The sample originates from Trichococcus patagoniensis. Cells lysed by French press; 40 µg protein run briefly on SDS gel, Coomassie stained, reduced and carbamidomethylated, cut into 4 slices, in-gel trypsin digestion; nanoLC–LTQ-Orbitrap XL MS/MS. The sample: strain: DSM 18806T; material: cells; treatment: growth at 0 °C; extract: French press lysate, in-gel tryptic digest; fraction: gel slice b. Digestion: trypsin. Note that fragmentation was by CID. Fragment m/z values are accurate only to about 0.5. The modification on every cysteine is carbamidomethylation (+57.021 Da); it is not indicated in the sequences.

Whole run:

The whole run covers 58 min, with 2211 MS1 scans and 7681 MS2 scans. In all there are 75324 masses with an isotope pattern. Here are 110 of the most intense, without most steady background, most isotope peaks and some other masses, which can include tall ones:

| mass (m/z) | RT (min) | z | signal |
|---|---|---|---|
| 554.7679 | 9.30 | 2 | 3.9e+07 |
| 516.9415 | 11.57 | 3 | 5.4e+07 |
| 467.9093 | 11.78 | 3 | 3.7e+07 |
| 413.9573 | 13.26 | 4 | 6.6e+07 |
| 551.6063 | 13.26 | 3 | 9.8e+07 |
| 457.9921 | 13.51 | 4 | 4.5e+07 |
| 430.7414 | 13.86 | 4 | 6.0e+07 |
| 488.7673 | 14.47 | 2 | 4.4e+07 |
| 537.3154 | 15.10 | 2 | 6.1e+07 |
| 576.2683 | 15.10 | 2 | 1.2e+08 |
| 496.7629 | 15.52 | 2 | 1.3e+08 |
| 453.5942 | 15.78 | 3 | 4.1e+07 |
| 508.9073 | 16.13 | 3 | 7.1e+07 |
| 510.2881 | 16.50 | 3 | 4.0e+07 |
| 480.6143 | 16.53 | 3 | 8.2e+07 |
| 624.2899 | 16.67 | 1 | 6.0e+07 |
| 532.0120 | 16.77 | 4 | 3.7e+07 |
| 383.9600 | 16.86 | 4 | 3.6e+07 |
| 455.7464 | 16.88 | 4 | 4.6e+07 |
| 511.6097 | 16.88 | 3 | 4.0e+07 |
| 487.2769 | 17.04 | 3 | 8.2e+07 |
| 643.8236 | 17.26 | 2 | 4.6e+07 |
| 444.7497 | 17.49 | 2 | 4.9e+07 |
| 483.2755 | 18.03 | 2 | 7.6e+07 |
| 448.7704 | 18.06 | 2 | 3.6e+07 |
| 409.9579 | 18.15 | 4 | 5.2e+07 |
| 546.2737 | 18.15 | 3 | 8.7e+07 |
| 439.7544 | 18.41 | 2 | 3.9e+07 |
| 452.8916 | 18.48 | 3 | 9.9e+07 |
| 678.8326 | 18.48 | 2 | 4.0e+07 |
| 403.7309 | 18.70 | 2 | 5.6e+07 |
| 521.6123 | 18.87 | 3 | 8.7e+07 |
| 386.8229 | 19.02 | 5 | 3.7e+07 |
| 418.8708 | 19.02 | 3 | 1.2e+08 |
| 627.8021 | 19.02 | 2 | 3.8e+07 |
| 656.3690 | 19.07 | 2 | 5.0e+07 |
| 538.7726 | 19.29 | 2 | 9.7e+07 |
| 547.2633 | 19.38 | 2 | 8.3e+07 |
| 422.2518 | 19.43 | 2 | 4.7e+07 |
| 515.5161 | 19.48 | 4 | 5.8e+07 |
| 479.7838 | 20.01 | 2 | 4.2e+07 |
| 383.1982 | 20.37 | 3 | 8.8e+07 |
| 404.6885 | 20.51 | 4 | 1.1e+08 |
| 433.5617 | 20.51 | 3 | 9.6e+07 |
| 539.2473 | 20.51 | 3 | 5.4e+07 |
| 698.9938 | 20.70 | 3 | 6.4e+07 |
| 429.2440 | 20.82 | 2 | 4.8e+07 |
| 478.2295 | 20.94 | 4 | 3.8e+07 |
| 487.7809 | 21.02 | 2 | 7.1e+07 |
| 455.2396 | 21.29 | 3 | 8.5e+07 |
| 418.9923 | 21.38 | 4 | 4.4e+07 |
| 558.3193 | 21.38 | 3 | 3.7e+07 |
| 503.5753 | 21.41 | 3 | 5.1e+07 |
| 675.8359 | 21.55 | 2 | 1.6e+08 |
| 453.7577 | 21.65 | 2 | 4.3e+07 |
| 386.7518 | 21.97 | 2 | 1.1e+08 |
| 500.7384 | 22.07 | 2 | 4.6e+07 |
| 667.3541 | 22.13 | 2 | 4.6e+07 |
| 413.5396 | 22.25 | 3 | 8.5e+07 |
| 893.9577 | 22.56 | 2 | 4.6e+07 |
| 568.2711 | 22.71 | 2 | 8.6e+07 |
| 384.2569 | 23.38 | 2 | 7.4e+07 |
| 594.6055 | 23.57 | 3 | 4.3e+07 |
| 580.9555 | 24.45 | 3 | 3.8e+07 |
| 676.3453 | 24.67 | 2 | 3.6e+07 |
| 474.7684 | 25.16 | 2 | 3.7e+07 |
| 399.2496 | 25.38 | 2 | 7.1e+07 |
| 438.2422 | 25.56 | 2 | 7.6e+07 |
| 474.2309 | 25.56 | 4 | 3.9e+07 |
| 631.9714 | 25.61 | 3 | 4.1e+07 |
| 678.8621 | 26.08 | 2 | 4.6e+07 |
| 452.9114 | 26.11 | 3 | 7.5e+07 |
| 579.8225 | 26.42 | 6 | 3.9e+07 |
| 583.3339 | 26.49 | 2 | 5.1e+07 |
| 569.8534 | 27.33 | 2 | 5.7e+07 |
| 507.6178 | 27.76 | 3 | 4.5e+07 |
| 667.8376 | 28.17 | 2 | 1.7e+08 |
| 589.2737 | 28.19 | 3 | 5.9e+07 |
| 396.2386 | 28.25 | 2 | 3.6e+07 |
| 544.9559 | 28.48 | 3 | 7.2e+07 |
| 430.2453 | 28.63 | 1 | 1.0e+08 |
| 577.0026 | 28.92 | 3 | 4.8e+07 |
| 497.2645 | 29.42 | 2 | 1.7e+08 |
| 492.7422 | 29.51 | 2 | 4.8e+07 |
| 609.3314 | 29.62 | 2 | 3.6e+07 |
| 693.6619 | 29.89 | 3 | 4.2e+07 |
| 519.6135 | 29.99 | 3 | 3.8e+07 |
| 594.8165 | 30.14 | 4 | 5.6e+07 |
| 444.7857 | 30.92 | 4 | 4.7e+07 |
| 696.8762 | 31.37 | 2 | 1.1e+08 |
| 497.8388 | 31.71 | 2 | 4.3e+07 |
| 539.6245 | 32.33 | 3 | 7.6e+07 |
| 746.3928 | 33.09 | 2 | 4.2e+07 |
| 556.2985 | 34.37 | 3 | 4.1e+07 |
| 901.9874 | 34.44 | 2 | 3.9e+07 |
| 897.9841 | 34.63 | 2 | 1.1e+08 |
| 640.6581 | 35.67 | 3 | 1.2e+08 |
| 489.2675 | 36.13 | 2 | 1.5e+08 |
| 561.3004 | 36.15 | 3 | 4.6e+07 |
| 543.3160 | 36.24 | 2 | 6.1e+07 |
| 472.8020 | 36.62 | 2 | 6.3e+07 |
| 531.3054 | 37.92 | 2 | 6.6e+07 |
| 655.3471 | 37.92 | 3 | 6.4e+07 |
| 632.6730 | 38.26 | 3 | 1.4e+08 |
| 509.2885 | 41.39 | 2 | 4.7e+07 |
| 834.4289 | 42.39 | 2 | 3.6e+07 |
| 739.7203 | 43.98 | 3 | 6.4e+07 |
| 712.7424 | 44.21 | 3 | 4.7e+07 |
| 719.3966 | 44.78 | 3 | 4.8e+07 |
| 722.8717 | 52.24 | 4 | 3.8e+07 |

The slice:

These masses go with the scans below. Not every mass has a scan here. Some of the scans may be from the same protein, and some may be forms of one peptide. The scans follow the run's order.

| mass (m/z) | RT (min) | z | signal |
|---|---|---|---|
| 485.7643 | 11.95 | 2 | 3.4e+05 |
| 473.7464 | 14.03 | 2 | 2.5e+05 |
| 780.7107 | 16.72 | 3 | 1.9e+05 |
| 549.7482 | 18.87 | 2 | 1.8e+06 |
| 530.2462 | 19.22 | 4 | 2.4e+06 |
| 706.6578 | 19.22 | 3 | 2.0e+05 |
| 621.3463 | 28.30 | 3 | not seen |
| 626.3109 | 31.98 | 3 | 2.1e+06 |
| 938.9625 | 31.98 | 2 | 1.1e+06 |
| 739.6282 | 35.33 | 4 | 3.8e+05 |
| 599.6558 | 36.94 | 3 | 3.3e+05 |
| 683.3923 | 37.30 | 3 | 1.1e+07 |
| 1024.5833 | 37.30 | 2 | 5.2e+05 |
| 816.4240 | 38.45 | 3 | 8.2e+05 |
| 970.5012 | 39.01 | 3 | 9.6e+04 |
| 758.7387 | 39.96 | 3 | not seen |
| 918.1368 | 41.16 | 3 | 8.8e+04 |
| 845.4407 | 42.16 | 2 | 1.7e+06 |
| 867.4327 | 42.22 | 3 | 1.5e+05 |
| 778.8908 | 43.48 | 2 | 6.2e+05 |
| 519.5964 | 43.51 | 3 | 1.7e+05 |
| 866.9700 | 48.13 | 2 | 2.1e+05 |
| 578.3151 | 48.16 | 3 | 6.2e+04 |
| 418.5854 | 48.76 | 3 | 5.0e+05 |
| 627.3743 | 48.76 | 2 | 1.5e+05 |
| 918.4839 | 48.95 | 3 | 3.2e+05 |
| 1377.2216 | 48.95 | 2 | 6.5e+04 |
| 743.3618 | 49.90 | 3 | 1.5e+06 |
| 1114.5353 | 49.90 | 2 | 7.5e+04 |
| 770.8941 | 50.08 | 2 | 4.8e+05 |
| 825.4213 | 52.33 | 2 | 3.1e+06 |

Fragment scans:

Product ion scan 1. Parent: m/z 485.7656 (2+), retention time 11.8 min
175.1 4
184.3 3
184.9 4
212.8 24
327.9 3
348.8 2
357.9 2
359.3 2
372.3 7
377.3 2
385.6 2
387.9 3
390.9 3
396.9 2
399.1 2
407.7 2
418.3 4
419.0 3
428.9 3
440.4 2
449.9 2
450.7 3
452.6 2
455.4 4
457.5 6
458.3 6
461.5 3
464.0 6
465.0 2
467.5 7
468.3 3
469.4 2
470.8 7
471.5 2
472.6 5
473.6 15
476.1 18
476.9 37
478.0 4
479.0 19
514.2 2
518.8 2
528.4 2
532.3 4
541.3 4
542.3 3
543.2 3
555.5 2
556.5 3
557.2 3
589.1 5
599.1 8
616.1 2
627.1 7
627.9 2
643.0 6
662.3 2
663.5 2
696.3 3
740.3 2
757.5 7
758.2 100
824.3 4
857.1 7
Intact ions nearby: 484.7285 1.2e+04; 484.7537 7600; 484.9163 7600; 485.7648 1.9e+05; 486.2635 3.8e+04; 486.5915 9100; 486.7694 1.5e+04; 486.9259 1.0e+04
Matched peaks: 758.2 = y7 | 212.8 = b2 +IV | 327.9 = b3 +D | 599.1 = b6 +GDV | 824.3 = b8 +PQ | 184.9 = a2 | 476.9 = p-H2O^2
Suggested sequence: IVDGDVPQK
Est. probability: 0.99
Protein: ATP-dependent Clp protease ATP-binding subunit ClpE (C8U37_10190, A0A2T5IR01)

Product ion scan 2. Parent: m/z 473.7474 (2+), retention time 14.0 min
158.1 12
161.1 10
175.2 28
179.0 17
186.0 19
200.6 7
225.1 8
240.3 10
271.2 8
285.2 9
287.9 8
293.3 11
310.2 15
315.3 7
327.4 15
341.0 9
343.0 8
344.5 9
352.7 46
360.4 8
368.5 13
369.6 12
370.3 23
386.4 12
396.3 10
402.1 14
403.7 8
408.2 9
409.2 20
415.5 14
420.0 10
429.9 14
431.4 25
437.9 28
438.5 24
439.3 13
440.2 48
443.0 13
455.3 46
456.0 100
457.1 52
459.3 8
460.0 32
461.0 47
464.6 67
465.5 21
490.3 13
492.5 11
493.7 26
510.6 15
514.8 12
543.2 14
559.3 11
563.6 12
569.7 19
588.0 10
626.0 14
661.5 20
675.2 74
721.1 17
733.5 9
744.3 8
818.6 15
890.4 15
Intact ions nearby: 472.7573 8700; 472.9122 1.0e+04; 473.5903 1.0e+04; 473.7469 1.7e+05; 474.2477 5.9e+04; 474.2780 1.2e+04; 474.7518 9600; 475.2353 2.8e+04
Matched peaks: none
Suggested sequence: no peptide assigned

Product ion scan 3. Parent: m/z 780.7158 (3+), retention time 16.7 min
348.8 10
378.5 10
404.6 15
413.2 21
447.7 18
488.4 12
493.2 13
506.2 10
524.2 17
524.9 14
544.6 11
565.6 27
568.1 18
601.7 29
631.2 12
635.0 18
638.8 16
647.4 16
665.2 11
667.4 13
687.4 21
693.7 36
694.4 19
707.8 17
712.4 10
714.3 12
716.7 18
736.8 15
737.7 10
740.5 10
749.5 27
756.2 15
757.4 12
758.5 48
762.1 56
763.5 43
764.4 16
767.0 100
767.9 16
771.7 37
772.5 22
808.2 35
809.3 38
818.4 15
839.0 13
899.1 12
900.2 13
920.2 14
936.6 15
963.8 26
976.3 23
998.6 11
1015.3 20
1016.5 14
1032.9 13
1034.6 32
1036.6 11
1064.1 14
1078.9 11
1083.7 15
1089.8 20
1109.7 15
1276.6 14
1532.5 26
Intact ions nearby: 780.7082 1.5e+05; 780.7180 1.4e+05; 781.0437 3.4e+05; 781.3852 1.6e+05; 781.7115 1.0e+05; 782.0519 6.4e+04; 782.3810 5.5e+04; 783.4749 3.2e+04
Matched peaks: 808.2 = y8 | 404.6 = y8^2 | 1015.3 = b8 | 1276.6 = b10 +NF | 638.8 = b10^2 | 1532.5 = b12 +QQ | 767.0 = b12^2 | 899.1 = b15^2 +PPA | 1083.7 = b19^2 | 693.7 = b11-H2O^2 | 1016.5 = b8 isotope
Suggested sequence: KMQQNQEQNFQQPPAPEAAR
Est. probability: 0.90
Protein: ATP-dependent Clp protease ATP-binding subunit ClpE (C8U37_10190, A0A2T5IR01)

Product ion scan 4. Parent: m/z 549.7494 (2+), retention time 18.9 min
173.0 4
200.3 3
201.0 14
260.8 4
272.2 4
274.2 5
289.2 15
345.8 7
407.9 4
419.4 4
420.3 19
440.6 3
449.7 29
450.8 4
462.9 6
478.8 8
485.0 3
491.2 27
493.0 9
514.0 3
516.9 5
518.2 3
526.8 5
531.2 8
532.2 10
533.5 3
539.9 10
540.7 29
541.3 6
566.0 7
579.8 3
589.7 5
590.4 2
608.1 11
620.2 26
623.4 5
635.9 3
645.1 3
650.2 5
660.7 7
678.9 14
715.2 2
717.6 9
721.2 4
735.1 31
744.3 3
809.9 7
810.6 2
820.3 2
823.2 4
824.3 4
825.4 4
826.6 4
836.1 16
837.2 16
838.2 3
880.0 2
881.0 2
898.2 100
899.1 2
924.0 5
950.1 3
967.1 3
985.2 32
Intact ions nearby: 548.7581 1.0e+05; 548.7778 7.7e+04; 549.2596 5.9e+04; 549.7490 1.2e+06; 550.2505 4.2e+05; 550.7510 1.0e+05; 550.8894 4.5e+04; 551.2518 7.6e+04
Matched peaks: 289.2 = y2 +NR | 420.3 = y3 +M | 491.2 = y4 +A | 620.2 = y5 +E | 735.1 = y6 +D | 898.2 = y7 +Y | 449.7 = y7^2 | 985.2 = y8 +S | 493.0 = y8^2 | 201.0 = b2 +IS | 608.1 = b5 +YDE | 173.0 = a2 | 540.7 = p-H2O^2 | 899.1 = y7 isotope
Suggested sequence: ISYDEAMNR
Est. probability: 0.99
Protein: Aspartate--tRNA ligase (aspS, A0A2T5IKC0)

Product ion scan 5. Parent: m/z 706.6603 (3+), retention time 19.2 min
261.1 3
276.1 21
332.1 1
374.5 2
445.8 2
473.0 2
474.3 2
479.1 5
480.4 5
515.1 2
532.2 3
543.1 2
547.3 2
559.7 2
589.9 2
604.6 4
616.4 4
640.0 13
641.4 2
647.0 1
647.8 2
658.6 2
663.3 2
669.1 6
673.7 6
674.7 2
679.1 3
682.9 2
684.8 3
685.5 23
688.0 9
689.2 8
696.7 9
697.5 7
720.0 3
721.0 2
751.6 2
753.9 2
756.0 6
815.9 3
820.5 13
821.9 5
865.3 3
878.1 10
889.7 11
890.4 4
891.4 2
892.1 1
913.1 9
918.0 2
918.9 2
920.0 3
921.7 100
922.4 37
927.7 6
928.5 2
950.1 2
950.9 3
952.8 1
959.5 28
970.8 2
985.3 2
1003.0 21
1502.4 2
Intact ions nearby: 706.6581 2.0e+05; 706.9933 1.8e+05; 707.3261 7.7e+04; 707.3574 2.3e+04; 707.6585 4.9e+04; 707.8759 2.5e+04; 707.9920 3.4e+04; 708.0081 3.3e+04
Matched peaks: 276.1 = y2 +TR | 616.4 = y5 +KPD | 589.9 = y10^2 | 756.0 = y13^2 +AM(ox)N | 820.5 = y14^2 +E | 878.1 = y15^2 +D | 959.5 = y16^2 +Y | 640.0 = y16^3 | 1003.0 = y17^2 +S | 669.1 = y17^3 | 479.1 = b4 | 679.1 = b6 +EA | 815.9 = b14^2 | 921.7 = b16^2 +PD | 685.5 = b12-H2O^2 | 913.1 = b16-H2O^2
Suggested sequence: ISYDEAM(ox)NRFGSDKPDTR
Est. probability: 0.99
Protein: Aspartate--tRNA ligase (aspS, A0A2T5IKC0)

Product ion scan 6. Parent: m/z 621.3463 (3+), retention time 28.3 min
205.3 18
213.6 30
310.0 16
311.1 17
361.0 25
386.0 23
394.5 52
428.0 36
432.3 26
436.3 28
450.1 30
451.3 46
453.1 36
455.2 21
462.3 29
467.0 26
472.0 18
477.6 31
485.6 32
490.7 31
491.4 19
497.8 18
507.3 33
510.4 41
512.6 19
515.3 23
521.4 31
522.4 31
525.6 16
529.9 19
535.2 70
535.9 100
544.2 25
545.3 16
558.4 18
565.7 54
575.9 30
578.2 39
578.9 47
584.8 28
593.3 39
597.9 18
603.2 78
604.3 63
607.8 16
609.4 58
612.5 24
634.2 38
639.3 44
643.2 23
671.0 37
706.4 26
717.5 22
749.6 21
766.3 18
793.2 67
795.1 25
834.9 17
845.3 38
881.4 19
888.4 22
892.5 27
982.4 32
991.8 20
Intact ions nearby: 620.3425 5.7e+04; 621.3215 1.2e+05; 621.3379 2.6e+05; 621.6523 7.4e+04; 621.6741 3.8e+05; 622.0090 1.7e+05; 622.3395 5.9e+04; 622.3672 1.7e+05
Matched peaks: 462.3 = y4 | 706.4 = y6 +ED | 793.2 = y7 +S | 892.5 = y8 +V | 639.3 = y12^2 | 361.0 = b3 +FRG | 450.1 = b8^2 | 485.6 = b9^2 +A | 535.2 = b10^2 +V | 578.9 = b11^2 +S | 766.3 = b14^2 +EDM | 558.4 = a5
Suggested sequence: FRGKPLSIAVSEDMVGR
Est. probability: 0.90
Protein: V-type ATP synthase beta chain (atpB, A0A2T5IRH0)

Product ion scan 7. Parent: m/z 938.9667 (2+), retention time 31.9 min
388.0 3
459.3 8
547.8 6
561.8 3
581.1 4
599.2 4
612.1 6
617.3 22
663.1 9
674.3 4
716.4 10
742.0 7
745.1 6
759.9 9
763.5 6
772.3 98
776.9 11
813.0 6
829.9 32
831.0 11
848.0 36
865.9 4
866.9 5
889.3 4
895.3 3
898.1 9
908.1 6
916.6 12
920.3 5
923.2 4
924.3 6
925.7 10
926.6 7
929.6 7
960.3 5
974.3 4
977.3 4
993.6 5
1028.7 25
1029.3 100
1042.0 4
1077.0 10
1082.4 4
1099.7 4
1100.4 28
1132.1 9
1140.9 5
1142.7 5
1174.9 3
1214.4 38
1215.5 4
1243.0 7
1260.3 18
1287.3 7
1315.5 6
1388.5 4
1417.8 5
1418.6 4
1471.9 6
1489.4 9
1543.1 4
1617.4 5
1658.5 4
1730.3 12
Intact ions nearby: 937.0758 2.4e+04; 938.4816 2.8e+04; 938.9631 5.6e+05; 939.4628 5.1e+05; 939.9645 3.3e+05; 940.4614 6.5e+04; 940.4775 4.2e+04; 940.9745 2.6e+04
Matched peaks: 388.0 = y3 +QLK | 459.3 = y4 +A | 617.3 = y6 +SA | 716.4 = y7 +V | 1029.3 = y10 +PSE | 1100.4 = y11 +A | 1214.4 = y12 +N | 1315.5 = y13 +T | 772.3 = y15^2 +PM | 1658.5 = y16 +D | 829.9 = y16^2 | 663.1 = b6 | 776.9 = b7 +N | 848.0 = b8 +A | 1260.3 = b12 | 1418.6 = b14 +SA | 1489.4 = b15 +A | 1617.4 = b16 +Q | 599.2 = y6-H2O | 1082.4 = y11-H2O | 759.9 = b7-NH3 | 1215.5 = y12 isotope
Suggested sequence: AFDPMTNAPSEVSAAQLK
Est. probability: 0.99
Protein: Aspartate--tRNA ligase (aspS, A0A2T5IKC0)

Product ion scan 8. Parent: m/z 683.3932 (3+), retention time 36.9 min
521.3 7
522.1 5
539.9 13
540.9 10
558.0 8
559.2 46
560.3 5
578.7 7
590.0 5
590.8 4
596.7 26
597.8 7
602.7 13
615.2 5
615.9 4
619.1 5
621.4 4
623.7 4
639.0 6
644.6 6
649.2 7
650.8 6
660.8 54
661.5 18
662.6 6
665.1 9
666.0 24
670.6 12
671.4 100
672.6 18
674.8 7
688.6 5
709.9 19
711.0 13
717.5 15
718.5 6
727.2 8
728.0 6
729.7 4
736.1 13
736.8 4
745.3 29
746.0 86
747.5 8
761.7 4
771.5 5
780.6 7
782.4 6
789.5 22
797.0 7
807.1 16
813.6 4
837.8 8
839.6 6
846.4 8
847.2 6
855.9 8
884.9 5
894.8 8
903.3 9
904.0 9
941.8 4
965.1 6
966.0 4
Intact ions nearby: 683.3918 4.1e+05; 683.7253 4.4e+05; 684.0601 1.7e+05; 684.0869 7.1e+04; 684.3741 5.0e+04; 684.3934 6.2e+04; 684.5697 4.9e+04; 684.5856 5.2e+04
Matched peaks: 559.2 = y5 | 771.5 = y7 +VL | 660.8 = y12^2 | 717.5 = y13^2 +I | 746.0 = y14^2 +G | 789.5 = y15^2 +S | 846.4 = y16^2 +N | 615.2 = b6 | 745.3 = b14^2 | 560.3 = y5 isotope
Suggested sequence: ELNNSGIKPPINVLPSLSR
Est. probability: 0.99
Protein: V-type ATP synthase beta chain (atpB, A0A2T5IRH0)

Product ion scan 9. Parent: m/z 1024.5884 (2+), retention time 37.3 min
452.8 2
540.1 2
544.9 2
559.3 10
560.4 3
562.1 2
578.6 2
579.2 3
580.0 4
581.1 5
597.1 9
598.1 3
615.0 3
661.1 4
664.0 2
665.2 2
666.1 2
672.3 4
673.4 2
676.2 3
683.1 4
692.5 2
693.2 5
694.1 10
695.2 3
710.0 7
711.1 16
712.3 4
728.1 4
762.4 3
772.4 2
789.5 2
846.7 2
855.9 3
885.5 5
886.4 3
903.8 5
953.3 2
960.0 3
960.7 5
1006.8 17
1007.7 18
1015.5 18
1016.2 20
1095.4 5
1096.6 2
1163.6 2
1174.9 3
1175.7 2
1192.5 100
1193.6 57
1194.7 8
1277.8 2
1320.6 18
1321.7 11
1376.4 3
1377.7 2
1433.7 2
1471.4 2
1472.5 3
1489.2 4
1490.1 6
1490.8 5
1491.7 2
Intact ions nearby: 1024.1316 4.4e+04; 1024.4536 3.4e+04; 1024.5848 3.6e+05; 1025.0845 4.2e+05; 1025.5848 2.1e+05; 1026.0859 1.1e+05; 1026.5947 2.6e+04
The same neutral mass as scan 8, in a different charge state and at about the same time. The peaks in common include scan 8's b6, y5 and y15^2.
Matched peaks: 559.3 = y5 | 672.3 = y6 +L | 885.5 = y8 +NV | 1095.4 = y10 +PI | 1192.5 = y11 +P | 1320.6 = y12 +K | 1490.8 = y14 +GI | 789.5 = y15^2 +S | 960.0 = y18^2 +LNN | 615.0 = b6 | 728.1 = b7 +I | 953.3 = b9 +KP | 1163.6 = b11 +PI | 1277.8 = b12 +N | 540.1 = b5-H2O | 711.1 = b7-NH3 | 597.1 = b6-H2O or y11^2 | 1015.5 = p-H2O^2 | 560.4 = y5 isotope | 673.4 = y6 isotope | 712.3 = b7-NH3 isotope | 886.4 = y8 isotope | 1096.6 = y10 isotope | 1193.6 = y11 isotope | 1321.7 = y12 isotope | 1491.7 = y14 isotope
Suggested sequence: ELNNSGIKPPINVLPSLSR
Est. probability: 0.99
Protein: V-type ATP synthase beta chain (atpB, A0A2T5IRH0)

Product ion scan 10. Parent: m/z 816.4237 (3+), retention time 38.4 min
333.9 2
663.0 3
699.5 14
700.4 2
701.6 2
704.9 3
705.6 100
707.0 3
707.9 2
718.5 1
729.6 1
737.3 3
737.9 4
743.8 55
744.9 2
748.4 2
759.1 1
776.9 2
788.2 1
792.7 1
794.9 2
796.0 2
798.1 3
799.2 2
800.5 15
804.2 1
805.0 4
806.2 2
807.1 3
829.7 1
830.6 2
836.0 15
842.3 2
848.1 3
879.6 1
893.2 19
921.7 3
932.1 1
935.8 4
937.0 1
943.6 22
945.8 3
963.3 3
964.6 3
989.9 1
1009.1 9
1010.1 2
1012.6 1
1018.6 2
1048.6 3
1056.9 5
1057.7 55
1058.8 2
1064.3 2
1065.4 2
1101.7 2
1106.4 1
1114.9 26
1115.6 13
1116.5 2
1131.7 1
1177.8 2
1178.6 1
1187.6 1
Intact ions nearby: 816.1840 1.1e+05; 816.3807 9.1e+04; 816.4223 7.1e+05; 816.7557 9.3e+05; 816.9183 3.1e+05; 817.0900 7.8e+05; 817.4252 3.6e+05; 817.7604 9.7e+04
Against scan 7, this peptide measures about 570.33 Da heavier. Recurring here: scan 7's b6 and b8. Moved by the same mass, divided by the ion's charge: that scan's y15^2 to 1057.7 (y20^2 here), y16^2 to 1114.9 (y21^2 here).
Matched peaks: 836.0 = y16^2 | 893.2 = y17^2 +N | 943.6 = y18^2 +T | 1009.1 = y19^2 +M | 1057.7 = y20^2 +P | 705.6 = y20^3 | 1114.9 = y21^2 +D | 743.8 = y21^3 | 333.9 = b3 +AFD | 663.0 = b6 +PMT | 848.1 = b8 +NA | 1048.6 = y20-H2O^2 | 800.5 = y15^2 or b16-H2O^2
Suggested sequence: AFDPMTNAPSEVSAAQLKELSLK
Est. probability: 0.99
Protein: Aspartate--tRNA ligase (aspS, A0A2T5IKC0)

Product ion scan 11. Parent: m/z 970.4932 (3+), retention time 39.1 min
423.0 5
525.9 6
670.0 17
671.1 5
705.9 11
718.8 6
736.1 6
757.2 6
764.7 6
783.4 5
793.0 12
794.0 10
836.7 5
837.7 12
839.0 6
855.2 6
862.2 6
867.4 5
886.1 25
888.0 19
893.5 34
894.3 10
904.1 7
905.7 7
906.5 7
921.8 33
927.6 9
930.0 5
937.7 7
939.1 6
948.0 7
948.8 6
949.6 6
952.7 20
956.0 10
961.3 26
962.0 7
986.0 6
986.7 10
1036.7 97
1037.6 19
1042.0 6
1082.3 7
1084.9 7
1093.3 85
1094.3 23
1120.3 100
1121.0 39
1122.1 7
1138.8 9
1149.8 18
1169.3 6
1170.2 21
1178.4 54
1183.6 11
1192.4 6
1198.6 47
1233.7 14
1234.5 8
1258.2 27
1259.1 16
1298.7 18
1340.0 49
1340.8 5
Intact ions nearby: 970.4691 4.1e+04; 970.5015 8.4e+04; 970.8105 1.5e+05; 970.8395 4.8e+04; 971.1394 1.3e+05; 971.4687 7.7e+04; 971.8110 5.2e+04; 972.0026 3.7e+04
Matched peaks: 1298.7 = y11 | 764.7 = y13^2 +QT | 793.0 = y14^2 +G | 886.1 = y16^2 +SV | 921.8 = y17^2 +A | 986.0 = y18^2 +E | 1036.7 = y19^2 +T | 1093.3 = y20^2 +L | 1149.8 = y21^2 +L | 1178.4 = y22^2 +G | 1258.2 = y23^2 +C | 1340.0 = y24^2 +Y | 893.5 = y24^3
Suggested sequence: TEYCGLLTEASVGQTVVANGWVNKRR isolated at M+1
Est. probability: 0.80
Also possible: TEYCGLLTEASVGQTVVAN(deam)GWVNKRR, probability 0.05; something else, probability 0.15
Protein: Aspartate--tRNA ligase (aspS, A0A2T5IKC0)

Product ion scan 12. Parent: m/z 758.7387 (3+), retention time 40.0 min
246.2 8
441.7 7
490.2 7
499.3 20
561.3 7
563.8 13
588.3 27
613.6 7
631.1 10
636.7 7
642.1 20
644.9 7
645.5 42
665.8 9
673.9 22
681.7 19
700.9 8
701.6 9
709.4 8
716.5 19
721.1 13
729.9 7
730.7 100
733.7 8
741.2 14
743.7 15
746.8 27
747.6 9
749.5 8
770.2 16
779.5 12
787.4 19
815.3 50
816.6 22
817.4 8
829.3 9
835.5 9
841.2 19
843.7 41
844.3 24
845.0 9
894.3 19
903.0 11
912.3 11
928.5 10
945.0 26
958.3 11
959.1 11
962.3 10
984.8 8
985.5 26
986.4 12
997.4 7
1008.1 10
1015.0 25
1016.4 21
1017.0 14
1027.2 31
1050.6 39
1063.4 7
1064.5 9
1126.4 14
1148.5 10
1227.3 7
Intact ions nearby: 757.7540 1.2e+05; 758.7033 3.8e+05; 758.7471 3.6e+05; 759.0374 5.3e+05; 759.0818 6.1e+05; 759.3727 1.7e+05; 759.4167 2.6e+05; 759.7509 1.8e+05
Matched peaks: 246.2 = y2 +AR | 588.3 = y5 +TQL | 701.6 = y6 +L | 815.3 = y7 +N | 928.5 = y8 +I | 985.5 = y9 +G | 1148.5 = y10 +Y | 1016.4 = y20^2 | 441.7 = b11^2 | 997.4 = b12 +D | 499.3 = b12^2 | 1126.4 = b13 +E | 563.8 = b13^2 | 645.5 = b14^2 +Y | 673.9 = b15^2 +G | 730.7 = b16^2 +I | 787.4 = b17^2 +N | 843.7 = b18^2 +L | 894.3 = b19^2 +T | 958.3 = b20^2 +Q | 1015.0 = b21^2 +L | 1050.6 = b22^2 +A | 700.9 = b22^3 | 490.2 = b12-H2O^2 | 986.4 = y9 isotope
Suggested sequence: GGKGGGKGGLLDEYGINLTQLAR
Est. probability: 0.90
Protein: ATP-dependent Clp protease ATP-binding subunit ClpE (C8U37_10190, A0A2T5IR01)

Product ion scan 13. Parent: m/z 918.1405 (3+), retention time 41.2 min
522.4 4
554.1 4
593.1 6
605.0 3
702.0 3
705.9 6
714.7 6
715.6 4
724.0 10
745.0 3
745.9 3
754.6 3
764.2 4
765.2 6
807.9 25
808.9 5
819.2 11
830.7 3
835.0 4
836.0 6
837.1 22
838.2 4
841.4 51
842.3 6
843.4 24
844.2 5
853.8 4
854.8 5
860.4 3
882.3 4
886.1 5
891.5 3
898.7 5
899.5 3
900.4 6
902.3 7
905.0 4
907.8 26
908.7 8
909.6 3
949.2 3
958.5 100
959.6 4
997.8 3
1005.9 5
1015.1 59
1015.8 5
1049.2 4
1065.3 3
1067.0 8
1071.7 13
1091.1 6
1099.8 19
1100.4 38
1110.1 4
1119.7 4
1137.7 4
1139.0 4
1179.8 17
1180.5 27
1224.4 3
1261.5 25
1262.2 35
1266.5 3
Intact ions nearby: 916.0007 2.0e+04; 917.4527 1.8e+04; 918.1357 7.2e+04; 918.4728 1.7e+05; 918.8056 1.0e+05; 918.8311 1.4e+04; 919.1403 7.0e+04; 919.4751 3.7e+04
Matched peaks: 764.2 = y14^2 | 807.9 = y15^2 +S | 843.4 = y16^2 +A | 907.8 = y17^2 +E | 958.5 = y18^2 +T | 1015.1 = y19^2 +L | 1071.7 = y20^2 +L | 1100.4 = y21^2 +G | 1180.5 = y22^2 +C | 1261.5 = y23^2 +Y | 841.4 = y23^3 | 724.0 = b6 | 837.1 = b7 +L | 1067.0 = b9 +TE | 819.2 = b7-H2O | 1049.2 = b9-H2O | 838.2 = b7 isotope
Suggested sequence: TEYCGLLTEASVGQTVVANGWVNKR
Est. probability: 0.99
Protein: Aspartate--tRNA ligase (aspS, A0A2T5IKC0)

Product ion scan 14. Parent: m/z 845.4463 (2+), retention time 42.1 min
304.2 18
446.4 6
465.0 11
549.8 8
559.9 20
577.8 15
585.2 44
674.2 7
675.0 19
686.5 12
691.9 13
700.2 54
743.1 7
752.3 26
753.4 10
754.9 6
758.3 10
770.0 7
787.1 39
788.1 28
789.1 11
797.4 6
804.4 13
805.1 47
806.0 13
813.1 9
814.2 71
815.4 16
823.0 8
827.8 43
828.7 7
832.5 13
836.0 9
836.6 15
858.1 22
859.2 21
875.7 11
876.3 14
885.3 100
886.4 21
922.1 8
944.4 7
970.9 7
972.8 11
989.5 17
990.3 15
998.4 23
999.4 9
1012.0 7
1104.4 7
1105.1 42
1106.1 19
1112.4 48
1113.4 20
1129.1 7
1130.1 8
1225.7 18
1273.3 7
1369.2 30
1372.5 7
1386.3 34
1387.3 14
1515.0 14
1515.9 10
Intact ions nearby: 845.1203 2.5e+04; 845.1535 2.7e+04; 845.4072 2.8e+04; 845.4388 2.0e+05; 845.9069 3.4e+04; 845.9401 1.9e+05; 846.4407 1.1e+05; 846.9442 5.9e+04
Matched peaks: 304.2 = y2 +ER | 585.2 = y5 +PAI | 700.2 = y6 +D | 814.2 = y7 +N | 885.3 = y8 +A | 998.4 = y9 +L | 1112.4 = y10 +N | 1372.5 = y12 +FI | 752.3 = y13^2 +M | 465.0 = b4 | 876.3 = b8 | 990.3 = b9 +N | 674.2 = b6-H2O | 836.6 = p-H2O^2 | 815.4 = y7 isotope | 886.4 = y8 isotope | 999.4 = y9 isotope | 1113.4 = y10 isotope
Suggested sequence: SVMFINLANDPAIER
Est. probability: 0.99
Protein: V-type ATP synthase beta chain (atpB, A0A2T5IRH0)

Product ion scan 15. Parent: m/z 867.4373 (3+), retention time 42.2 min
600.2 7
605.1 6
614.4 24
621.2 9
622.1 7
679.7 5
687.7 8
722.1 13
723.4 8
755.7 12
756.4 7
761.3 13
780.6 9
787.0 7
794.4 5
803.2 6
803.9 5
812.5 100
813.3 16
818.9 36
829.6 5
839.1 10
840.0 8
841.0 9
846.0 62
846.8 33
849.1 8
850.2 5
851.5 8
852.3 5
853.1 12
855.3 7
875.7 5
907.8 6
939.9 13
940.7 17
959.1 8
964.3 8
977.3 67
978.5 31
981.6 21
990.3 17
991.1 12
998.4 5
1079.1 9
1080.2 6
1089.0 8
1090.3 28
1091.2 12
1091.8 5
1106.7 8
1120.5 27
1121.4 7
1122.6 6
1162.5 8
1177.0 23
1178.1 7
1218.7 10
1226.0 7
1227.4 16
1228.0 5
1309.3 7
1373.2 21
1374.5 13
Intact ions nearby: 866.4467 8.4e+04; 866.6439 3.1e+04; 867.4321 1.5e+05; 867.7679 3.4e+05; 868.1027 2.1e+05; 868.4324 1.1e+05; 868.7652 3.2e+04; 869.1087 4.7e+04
Matched peaks: 621.2 = y5 | 722.1 = y6 +T | 851.5 = y7 +E | 964.3 = y8 +I | 755.7 = y12^2 | 812.5 = y13^2 +L | 977.3 = b8 | 1090.3 = b9 +L | 614.4 = b10^2 +H | 761.3 = b12^2 +FM(ox) | 818.9 = b13^2 +D | 939.9 = b15^2 +IE | 990.3 = b16^2 +T | 1120.5 = b18^2 +PY | 1177.0 = b19^2 +L | 687.7 = b11^2 or y11^2 | 1227.4 = b10 or b20^2 | 852.3 = y7 isotope | 978.5 = b8 isotope | 1091.2 = b9 isotope
Suggested sequence: TVRNYLDDLHFM(ox)DIETPYLTK
Est. probability: 0.99
Protein: Aspartate--tRNA ligase (aspS, A0A2T5IKC0)

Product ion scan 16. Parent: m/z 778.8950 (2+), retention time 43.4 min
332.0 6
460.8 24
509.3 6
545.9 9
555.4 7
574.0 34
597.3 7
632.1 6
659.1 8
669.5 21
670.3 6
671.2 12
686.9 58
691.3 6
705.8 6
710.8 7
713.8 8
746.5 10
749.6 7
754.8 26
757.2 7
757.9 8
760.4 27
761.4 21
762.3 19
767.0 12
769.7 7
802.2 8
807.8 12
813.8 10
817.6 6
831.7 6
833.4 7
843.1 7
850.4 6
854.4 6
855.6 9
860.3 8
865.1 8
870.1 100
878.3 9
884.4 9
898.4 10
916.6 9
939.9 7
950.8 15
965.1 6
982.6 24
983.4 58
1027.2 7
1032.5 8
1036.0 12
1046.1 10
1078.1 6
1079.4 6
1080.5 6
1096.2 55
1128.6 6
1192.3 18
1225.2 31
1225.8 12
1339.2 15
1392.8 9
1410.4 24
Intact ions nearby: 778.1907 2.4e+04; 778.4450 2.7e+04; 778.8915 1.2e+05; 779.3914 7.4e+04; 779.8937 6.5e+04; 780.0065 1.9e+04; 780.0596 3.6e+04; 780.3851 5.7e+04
Matched peaks: 870.1 = y7 | 983.4 = y8 +I | 1096.2 = y9 +L | 1225.2 = y10 +E | 669.5 = y11^2 +L | 332.0 = b3 +FAL | 460.8 = b4 +E | 574.0 = b5 +L | 686.9 = b6 +I | 802.2 = b7 +D | 1192.3 = b10 +M(ox)NE | 1339.2 = b11 +F | 1410.4 = b12 +A | 965.1 = y8-H2O | 1046.1 = b9-NH3 | 545.9 = a5 | 659.1 = a6 | 769.7 = p-H2O^2
Suggested sequence: FALELIDM(ox)NEFAK
Est. probability: 0.99
Protein: Aspartate--tRNA ligase (aspS, A0A2T5IKC0)

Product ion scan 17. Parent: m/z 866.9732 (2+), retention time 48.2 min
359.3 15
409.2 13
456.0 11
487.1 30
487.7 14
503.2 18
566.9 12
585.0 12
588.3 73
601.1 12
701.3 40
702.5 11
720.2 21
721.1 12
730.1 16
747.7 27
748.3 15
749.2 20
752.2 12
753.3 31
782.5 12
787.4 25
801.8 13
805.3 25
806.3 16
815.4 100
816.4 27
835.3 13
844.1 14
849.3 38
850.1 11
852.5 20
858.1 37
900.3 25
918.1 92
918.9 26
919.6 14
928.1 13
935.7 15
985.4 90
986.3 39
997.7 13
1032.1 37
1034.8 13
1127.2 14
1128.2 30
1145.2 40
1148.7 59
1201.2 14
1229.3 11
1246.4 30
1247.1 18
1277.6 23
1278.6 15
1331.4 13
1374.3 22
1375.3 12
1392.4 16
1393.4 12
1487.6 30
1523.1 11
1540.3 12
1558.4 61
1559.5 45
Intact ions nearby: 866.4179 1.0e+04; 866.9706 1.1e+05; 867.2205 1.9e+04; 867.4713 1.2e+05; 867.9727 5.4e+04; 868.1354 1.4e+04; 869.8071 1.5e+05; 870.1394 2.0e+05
Relative to scan 12, this peptide measures about 541.26 Da lighter. Shared peaks include that scan's y5, y6, y7, y9 and y10. Moved by the same mass: that scan's b12 to 456.0 (b5 here), b13 to 585.0 (b6 here).
Matched peaks: 359.3 = y3 +LAR | 487.1 = y4 +Q | 588.3 = y5 +T | 701.3 = y6 +L | 815.4 = y7 +N | 985.4 = y9 +GI | 1148.7 = y10 +Y | 1277.6 = y11 +E | 1392.4 = y12 +D | 753.3 = y13^2 +L | 456.0 = b5 | 585.0 = b6 +E | 748.3 = b7 +Y | 805.3 = b8 +G | 918.1 = b9 +I | 1145.2 = b11 +NL | 1246.4 = b12 +T | 1487.6 = b14 +QL | 730.1 = b7-H2O | 787.4 = b8-H2O | 900.3 = b9-H2O | 720.2 = a7 | 858.1 = p-H2O^2 | 806.3 = b8 isotope | 816.4 = y7 isotope | 986.3 = y9 isotope | 1278.6 = y11 isotope | 1393.4 = y12 isotope
Suggested sequence: GGLLDEYGINLTQLAR
Est. probability: 0.99
Protein: ATP-dependent Clp protease ATP-binding subunit ClpE (C8U37_10190, A0A2T5IR01)

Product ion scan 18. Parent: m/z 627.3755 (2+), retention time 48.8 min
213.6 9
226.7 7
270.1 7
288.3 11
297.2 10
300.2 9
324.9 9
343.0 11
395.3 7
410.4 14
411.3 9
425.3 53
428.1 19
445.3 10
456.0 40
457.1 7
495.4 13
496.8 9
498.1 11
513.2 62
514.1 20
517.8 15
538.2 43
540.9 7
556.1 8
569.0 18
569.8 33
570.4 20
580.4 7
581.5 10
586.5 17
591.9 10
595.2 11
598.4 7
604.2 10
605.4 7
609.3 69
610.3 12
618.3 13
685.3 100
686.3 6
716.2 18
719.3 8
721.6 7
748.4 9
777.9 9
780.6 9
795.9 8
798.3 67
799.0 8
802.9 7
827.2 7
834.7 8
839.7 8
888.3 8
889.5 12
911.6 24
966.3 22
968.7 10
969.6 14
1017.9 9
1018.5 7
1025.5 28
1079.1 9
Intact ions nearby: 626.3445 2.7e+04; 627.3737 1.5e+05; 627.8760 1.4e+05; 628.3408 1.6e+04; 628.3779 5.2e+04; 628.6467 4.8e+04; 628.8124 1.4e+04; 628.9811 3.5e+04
Matched peaks: 288.3 = y2 +LR | 425.3 = y3 +H | 538.2 = y4 +I | 685.3 = y5 +F | 798.3 = y6 +I | 911.6 = y7 +L | 968.7 = y8 +G | 1025.5 = y9 +G | 513.2 = y9^2 | 569.8 = y10^2 +L | 343.0 = b4 | 716.2 = b7 +LIF | 966.3 = b9 +IH | 270.1 = y2-H2O | 456.0 = b5 or y7^2 | 618.3 = p-H2O^2 | 686.3 = y5 isotope
Suggested sequence: DLGGLIFIHLR
Est. probability: 0.99
Protein: Aspartate--tRNA ligase (aspS, A0A2T5IKC0)

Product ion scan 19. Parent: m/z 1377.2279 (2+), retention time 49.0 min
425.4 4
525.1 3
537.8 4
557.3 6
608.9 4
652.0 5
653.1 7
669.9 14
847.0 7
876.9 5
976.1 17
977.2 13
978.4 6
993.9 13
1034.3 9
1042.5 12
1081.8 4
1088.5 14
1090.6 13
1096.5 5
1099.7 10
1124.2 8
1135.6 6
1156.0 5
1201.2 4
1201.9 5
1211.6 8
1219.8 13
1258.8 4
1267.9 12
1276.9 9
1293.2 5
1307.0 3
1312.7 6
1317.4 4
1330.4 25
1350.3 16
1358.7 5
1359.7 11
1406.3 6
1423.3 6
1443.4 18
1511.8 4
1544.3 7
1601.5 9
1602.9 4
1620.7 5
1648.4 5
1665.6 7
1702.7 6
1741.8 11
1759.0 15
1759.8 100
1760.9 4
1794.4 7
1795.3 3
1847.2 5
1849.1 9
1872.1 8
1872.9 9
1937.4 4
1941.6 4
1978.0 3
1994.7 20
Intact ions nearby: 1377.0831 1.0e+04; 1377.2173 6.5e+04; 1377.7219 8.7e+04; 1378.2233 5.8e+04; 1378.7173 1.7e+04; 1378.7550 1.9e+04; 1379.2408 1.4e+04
Matched peaks: 1088.5 = y10 | 1201.2 = y11 +I | 1330.4 = y12 +E | 1443.4 = y13 +I | 1601.5 = y15 +GT | 1702.7 = y16 +T | 1759.8 = y17 +G | 993.9 = y19^2 +NI | 1042.5 = y20^2 +P | 1099.7 = y21^2 +N | 1156.0 = y22^2 +I | 1219.8 = y23^2 +Q | 1276.9 = y24^2 +N | 669.9 = b6 | 1423.3 = b14 | 1665.6 = b16 +EI | 1994.7 = b19 +EAE | 1741.8 = y17-H2O | 1090.6 = y21-H2O^2 | 1267.9 = y24-H2O^2 | 652.0 = b6-H2O | 653.1 = b6-NH3 | 976.1 = b9-H2O | 1034.3 = b10-NH3 | 1293.2 = b13-NH3 | 1406.3 = b14-NH3 | 1124.2 = a11 | 1760.9 = y17 isotope
Suggested sequence: EANQINPNIGTGTIEIEAESVEILAK
Est. probability: 0.99
Protein: Aspartate--tRNA ligase (aspS, A0A2T5IKC0)

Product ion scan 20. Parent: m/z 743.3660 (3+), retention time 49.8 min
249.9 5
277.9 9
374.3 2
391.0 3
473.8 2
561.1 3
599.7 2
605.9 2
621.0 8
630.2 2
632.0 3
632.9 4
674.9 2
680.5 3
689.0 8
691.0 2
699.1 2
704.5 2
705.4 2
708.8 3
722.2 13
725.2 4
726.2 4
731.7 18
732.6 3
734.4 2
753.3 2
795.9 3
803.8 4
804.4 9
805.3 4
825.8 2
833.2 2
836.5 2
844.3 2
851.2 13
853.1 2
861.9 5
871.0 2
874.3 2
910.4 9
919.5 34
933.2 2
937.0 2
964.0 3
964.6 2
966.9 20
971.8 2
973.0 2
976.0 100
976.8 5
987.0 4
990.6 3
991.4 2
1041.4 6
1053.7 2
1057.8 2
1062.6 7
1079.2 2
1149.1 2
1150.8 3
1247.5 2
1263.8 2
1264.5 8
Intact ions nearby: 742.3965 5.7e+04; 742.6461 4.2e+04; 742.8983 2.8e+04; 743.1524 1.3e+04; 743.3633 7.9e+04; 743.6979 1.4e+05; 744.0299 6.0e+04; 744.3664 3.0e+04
Compared with scan 15, the neutral mass is about 372.21 Da lighter. Recurring here: scan 15's y6 and y7. Shifted by that mass, divided by the ion's charge: that scan's b13^2 to 632.9 (b10^2 here).
Matched peaks: 722.2 = y6 | 851.2 = y7 +E | 861.9 = y14^2 | 919.5 = y15^2 +D | 976.0 = y16^2 +L | 277.9 = b2 +NY | 391.0 = b3 +L | 621.0 = b5 +DD | 632.9 = b10^2 | 1041.4 = b17^2 | 910.4 = y15-H2O^2 | 966.9 = y16-H2O^2 | 249.9 = a2 | 804.4 = y13^2 or b13^2
Suggested sequence: NYLDDLHFMDIETPYLTK
Est. probability: 0.99
Protein: Aspartate--tRNA ligase (aspS, A0A2T5IKC0)

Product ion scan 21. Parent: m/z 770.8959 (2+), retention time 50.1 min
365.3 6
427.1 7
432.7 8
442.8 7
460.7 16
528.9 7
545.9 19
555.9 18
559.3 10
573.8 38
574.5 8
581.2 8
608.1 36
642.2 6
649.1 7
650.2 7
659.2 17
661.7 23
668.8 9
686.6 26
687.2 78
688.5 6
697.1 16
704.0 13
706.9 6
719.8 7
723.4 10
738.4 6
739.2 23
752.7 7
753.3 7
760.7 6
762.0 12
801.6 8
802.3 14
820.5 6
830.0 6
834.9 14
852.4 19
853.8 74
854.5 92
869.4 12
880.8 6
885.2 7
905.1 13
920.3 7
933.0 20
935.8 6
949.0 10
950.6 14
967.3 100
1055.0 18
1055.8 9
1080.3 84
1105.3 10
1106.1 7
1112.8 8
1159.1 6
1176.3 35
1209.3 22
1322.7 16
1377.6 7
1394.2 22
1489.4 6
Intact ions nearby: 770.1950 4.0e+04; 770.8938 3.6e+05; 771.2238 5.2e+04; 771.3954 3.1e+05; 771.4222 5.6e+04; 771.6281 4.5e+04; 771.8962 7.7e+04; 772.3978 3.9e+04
Compared with scan 16, this peptide measures about 16.00 Da lighter. The peaks in common include that scan's b6 and b7. Moved by the same mass: that scan's b10 to 1176.3, y7 to 854.5, y8 to 967.3, y9 to 1080.3, y10 to 1209.3.
Matched peaks: 365.3 = y3 +FAK | 608.1 = y5 +NE | 739.2 = y6 +M | 854.5 = y7 +D | 967.3 = y8 +I | 1080.3 = y9 +L | 1209.3 = y10 +E | 1322.7 = y11 +L | 661.7 = y11^2 | 697.1 = y12^2 +A | 687.2 = b6 | 802.3 = b7 +D | 1176.3 = b10 +MNE | 1377.6 = b12-NH3 | 659.2 = a6 | 762.0 = p-H2O^2
Suggested sequence: FALELIDMNEFAK
Est. probability: 0.99
Protein: Aspartate--tRNA ligase (aspS, A0A2T5IKC0)

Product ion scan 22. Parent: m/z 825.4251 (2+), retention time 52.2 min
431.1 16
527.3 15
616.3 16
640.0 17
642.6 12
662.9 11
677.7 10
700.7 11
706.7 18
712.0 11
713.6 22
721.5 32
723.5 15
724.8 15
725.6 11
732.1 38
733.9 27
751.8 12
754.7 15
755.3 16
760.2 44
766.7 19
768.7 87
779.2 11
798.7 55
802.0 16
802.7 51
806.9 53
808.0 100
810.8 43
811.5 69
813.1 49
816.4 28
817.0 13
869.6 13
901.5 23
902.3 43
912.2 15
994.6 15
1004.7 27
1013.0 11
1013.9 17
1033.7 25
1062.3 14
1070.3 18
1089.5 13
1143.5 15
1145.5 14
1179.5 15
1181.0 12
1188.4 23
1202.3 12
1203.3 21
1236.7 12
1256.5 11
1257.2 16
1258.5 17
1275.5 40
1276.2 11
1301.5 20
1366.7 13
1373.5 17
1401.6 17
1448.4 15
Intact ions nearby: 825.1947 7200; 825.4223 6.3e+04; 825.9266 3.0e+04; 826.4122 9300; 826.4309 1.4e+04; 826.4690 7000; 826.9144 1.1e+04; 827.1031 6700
Matched peaks: none
Suggested sequence: no reliable match

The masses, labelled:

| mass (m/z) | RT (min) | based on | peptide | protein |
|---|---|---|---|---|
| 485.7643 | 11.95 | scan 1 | IVDGDVPQK | ATP-dependent Clp protease ATP-binding subunit ClpE (A0A2T5IR01) |
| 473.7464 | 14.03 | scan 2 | unknown | - |
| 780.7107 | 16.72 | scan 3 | KMQQNQEQNFQQPPAPEAAR | ATP-dependent Clp protease ATP-binding subunit ClpE (A0A2T5IR01) |
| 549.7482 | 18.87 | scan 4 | ISYDEAMNR | aspS |
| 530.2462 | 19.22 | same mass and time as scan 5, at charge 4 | ISYDEAM(ox)NRFGSDKPDTR | aspS |
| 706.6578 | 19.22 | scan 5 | ISYDEAM(ox)NRFGSDKPDTR | aspS |
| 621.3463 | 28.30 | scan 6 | FRGKPLSIAVSEDMVGR | atpB |
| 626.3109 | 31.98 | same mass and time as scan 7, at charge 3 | AFDPMTNAPSEVSAAQLK | aspS |
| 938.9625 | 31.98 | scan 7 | AFDPMTNAPSEVSAAQLK | aspS |
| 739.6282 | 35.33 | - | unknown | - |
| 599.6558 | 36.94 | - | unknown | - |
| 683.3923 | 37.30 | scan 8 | ELNNSGIKPPINVLPSLSR | atpB |
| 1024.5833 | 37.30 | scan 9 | ELNNSGIKPPINVLPSLSR | atpB |
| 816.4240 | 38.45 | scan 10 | AFDPMTNAPSEVSAAQLKELSLK | aspS |
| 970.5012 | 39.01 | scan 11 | TEYCGLLTEASVGQTVVANGWVNKRR isolated at M+1 (modification uncertain) | aspS |
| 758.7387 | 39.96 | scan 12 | GGKGGGKGGLLDEYGINLTQLAR | ATP-dependent Clp protease ATP-binding subunit ClpE (A0A2T5IR01) |
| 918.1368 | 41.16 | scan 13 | TEYCGLLTEASVGQTVVANGWVNKR | aspS |
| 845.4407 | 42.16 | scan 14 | SVMFINLANDPAIER | atpB |
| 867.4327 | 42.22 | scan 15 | TVRNYLDDLHFM(ox)DIETPYLTK | aspS |
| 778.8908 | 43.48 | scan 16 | FALELIDM(ox)NEFAK | aspS |
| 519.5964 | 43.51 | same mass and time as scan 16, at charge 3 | FALELIDM(ox)NEFAK | aspS |
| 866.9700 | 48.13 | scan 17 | GGLLDEYGINLTQLAR | ATP-dependent Clp protease ATP-binding subunit ClpE (A0A2T5IR01) |
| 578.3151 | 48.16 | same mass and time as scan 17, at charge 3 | GGLLDEYGINLTQLAR | ATP-dependent Clp protease ATP-binding subunit ClpE (A0A2T5IR01) |
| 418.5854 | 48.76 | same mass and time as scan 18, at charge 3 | DLGGLIFIHLR | aspS |
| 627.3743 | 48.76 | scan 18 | DLGGLIFIHLR | aspS |
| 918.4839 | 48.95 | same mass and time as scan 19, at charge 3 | EANQINPNIGTGTIEIEAESVEILAK | aspS |
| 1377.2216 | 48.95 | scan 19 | EANQINPNIGTGTIEIEAESVEILAK | aspS |
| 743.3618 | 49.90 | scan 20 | NYLDDLHFMDIETPYLTK | aspS |
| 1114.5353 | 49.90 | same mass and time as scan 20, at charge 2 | NYLDDLHFMDIETPYLTK | aspS |
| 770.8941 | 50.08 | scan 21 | FALELIDMNEFAK | aspS |
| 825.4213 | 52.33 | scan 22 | unknown | - |

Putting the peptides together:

- Scans 1, 3, 12 and 17: 4 peptides of ATP-dependent Clp protease ATP-binding subunit ClpE (C8U37_10190, A0A2T5IR01). These scans cover residues 68-110 and 160-168 of its 732 residues.
- Scans 4, 5, 7, 10, 11, 13, 15, 16, 18, 19, 20 and 21: 11 peptides of Aspartate--tRNA ligase (aspS, A0A2T5IKC0). These scans cover residues 5-41, 82-107, 152-172, 276-306 and 561-583 of its 588 residues.
- Scans 6, 8, 9 and 14: 3 peptides of V-type ATP synthase beta chain (atpB, A0A2T5IRH0). These scans cover residues 72-88, 207-221 and 332-350 of its 458 residues.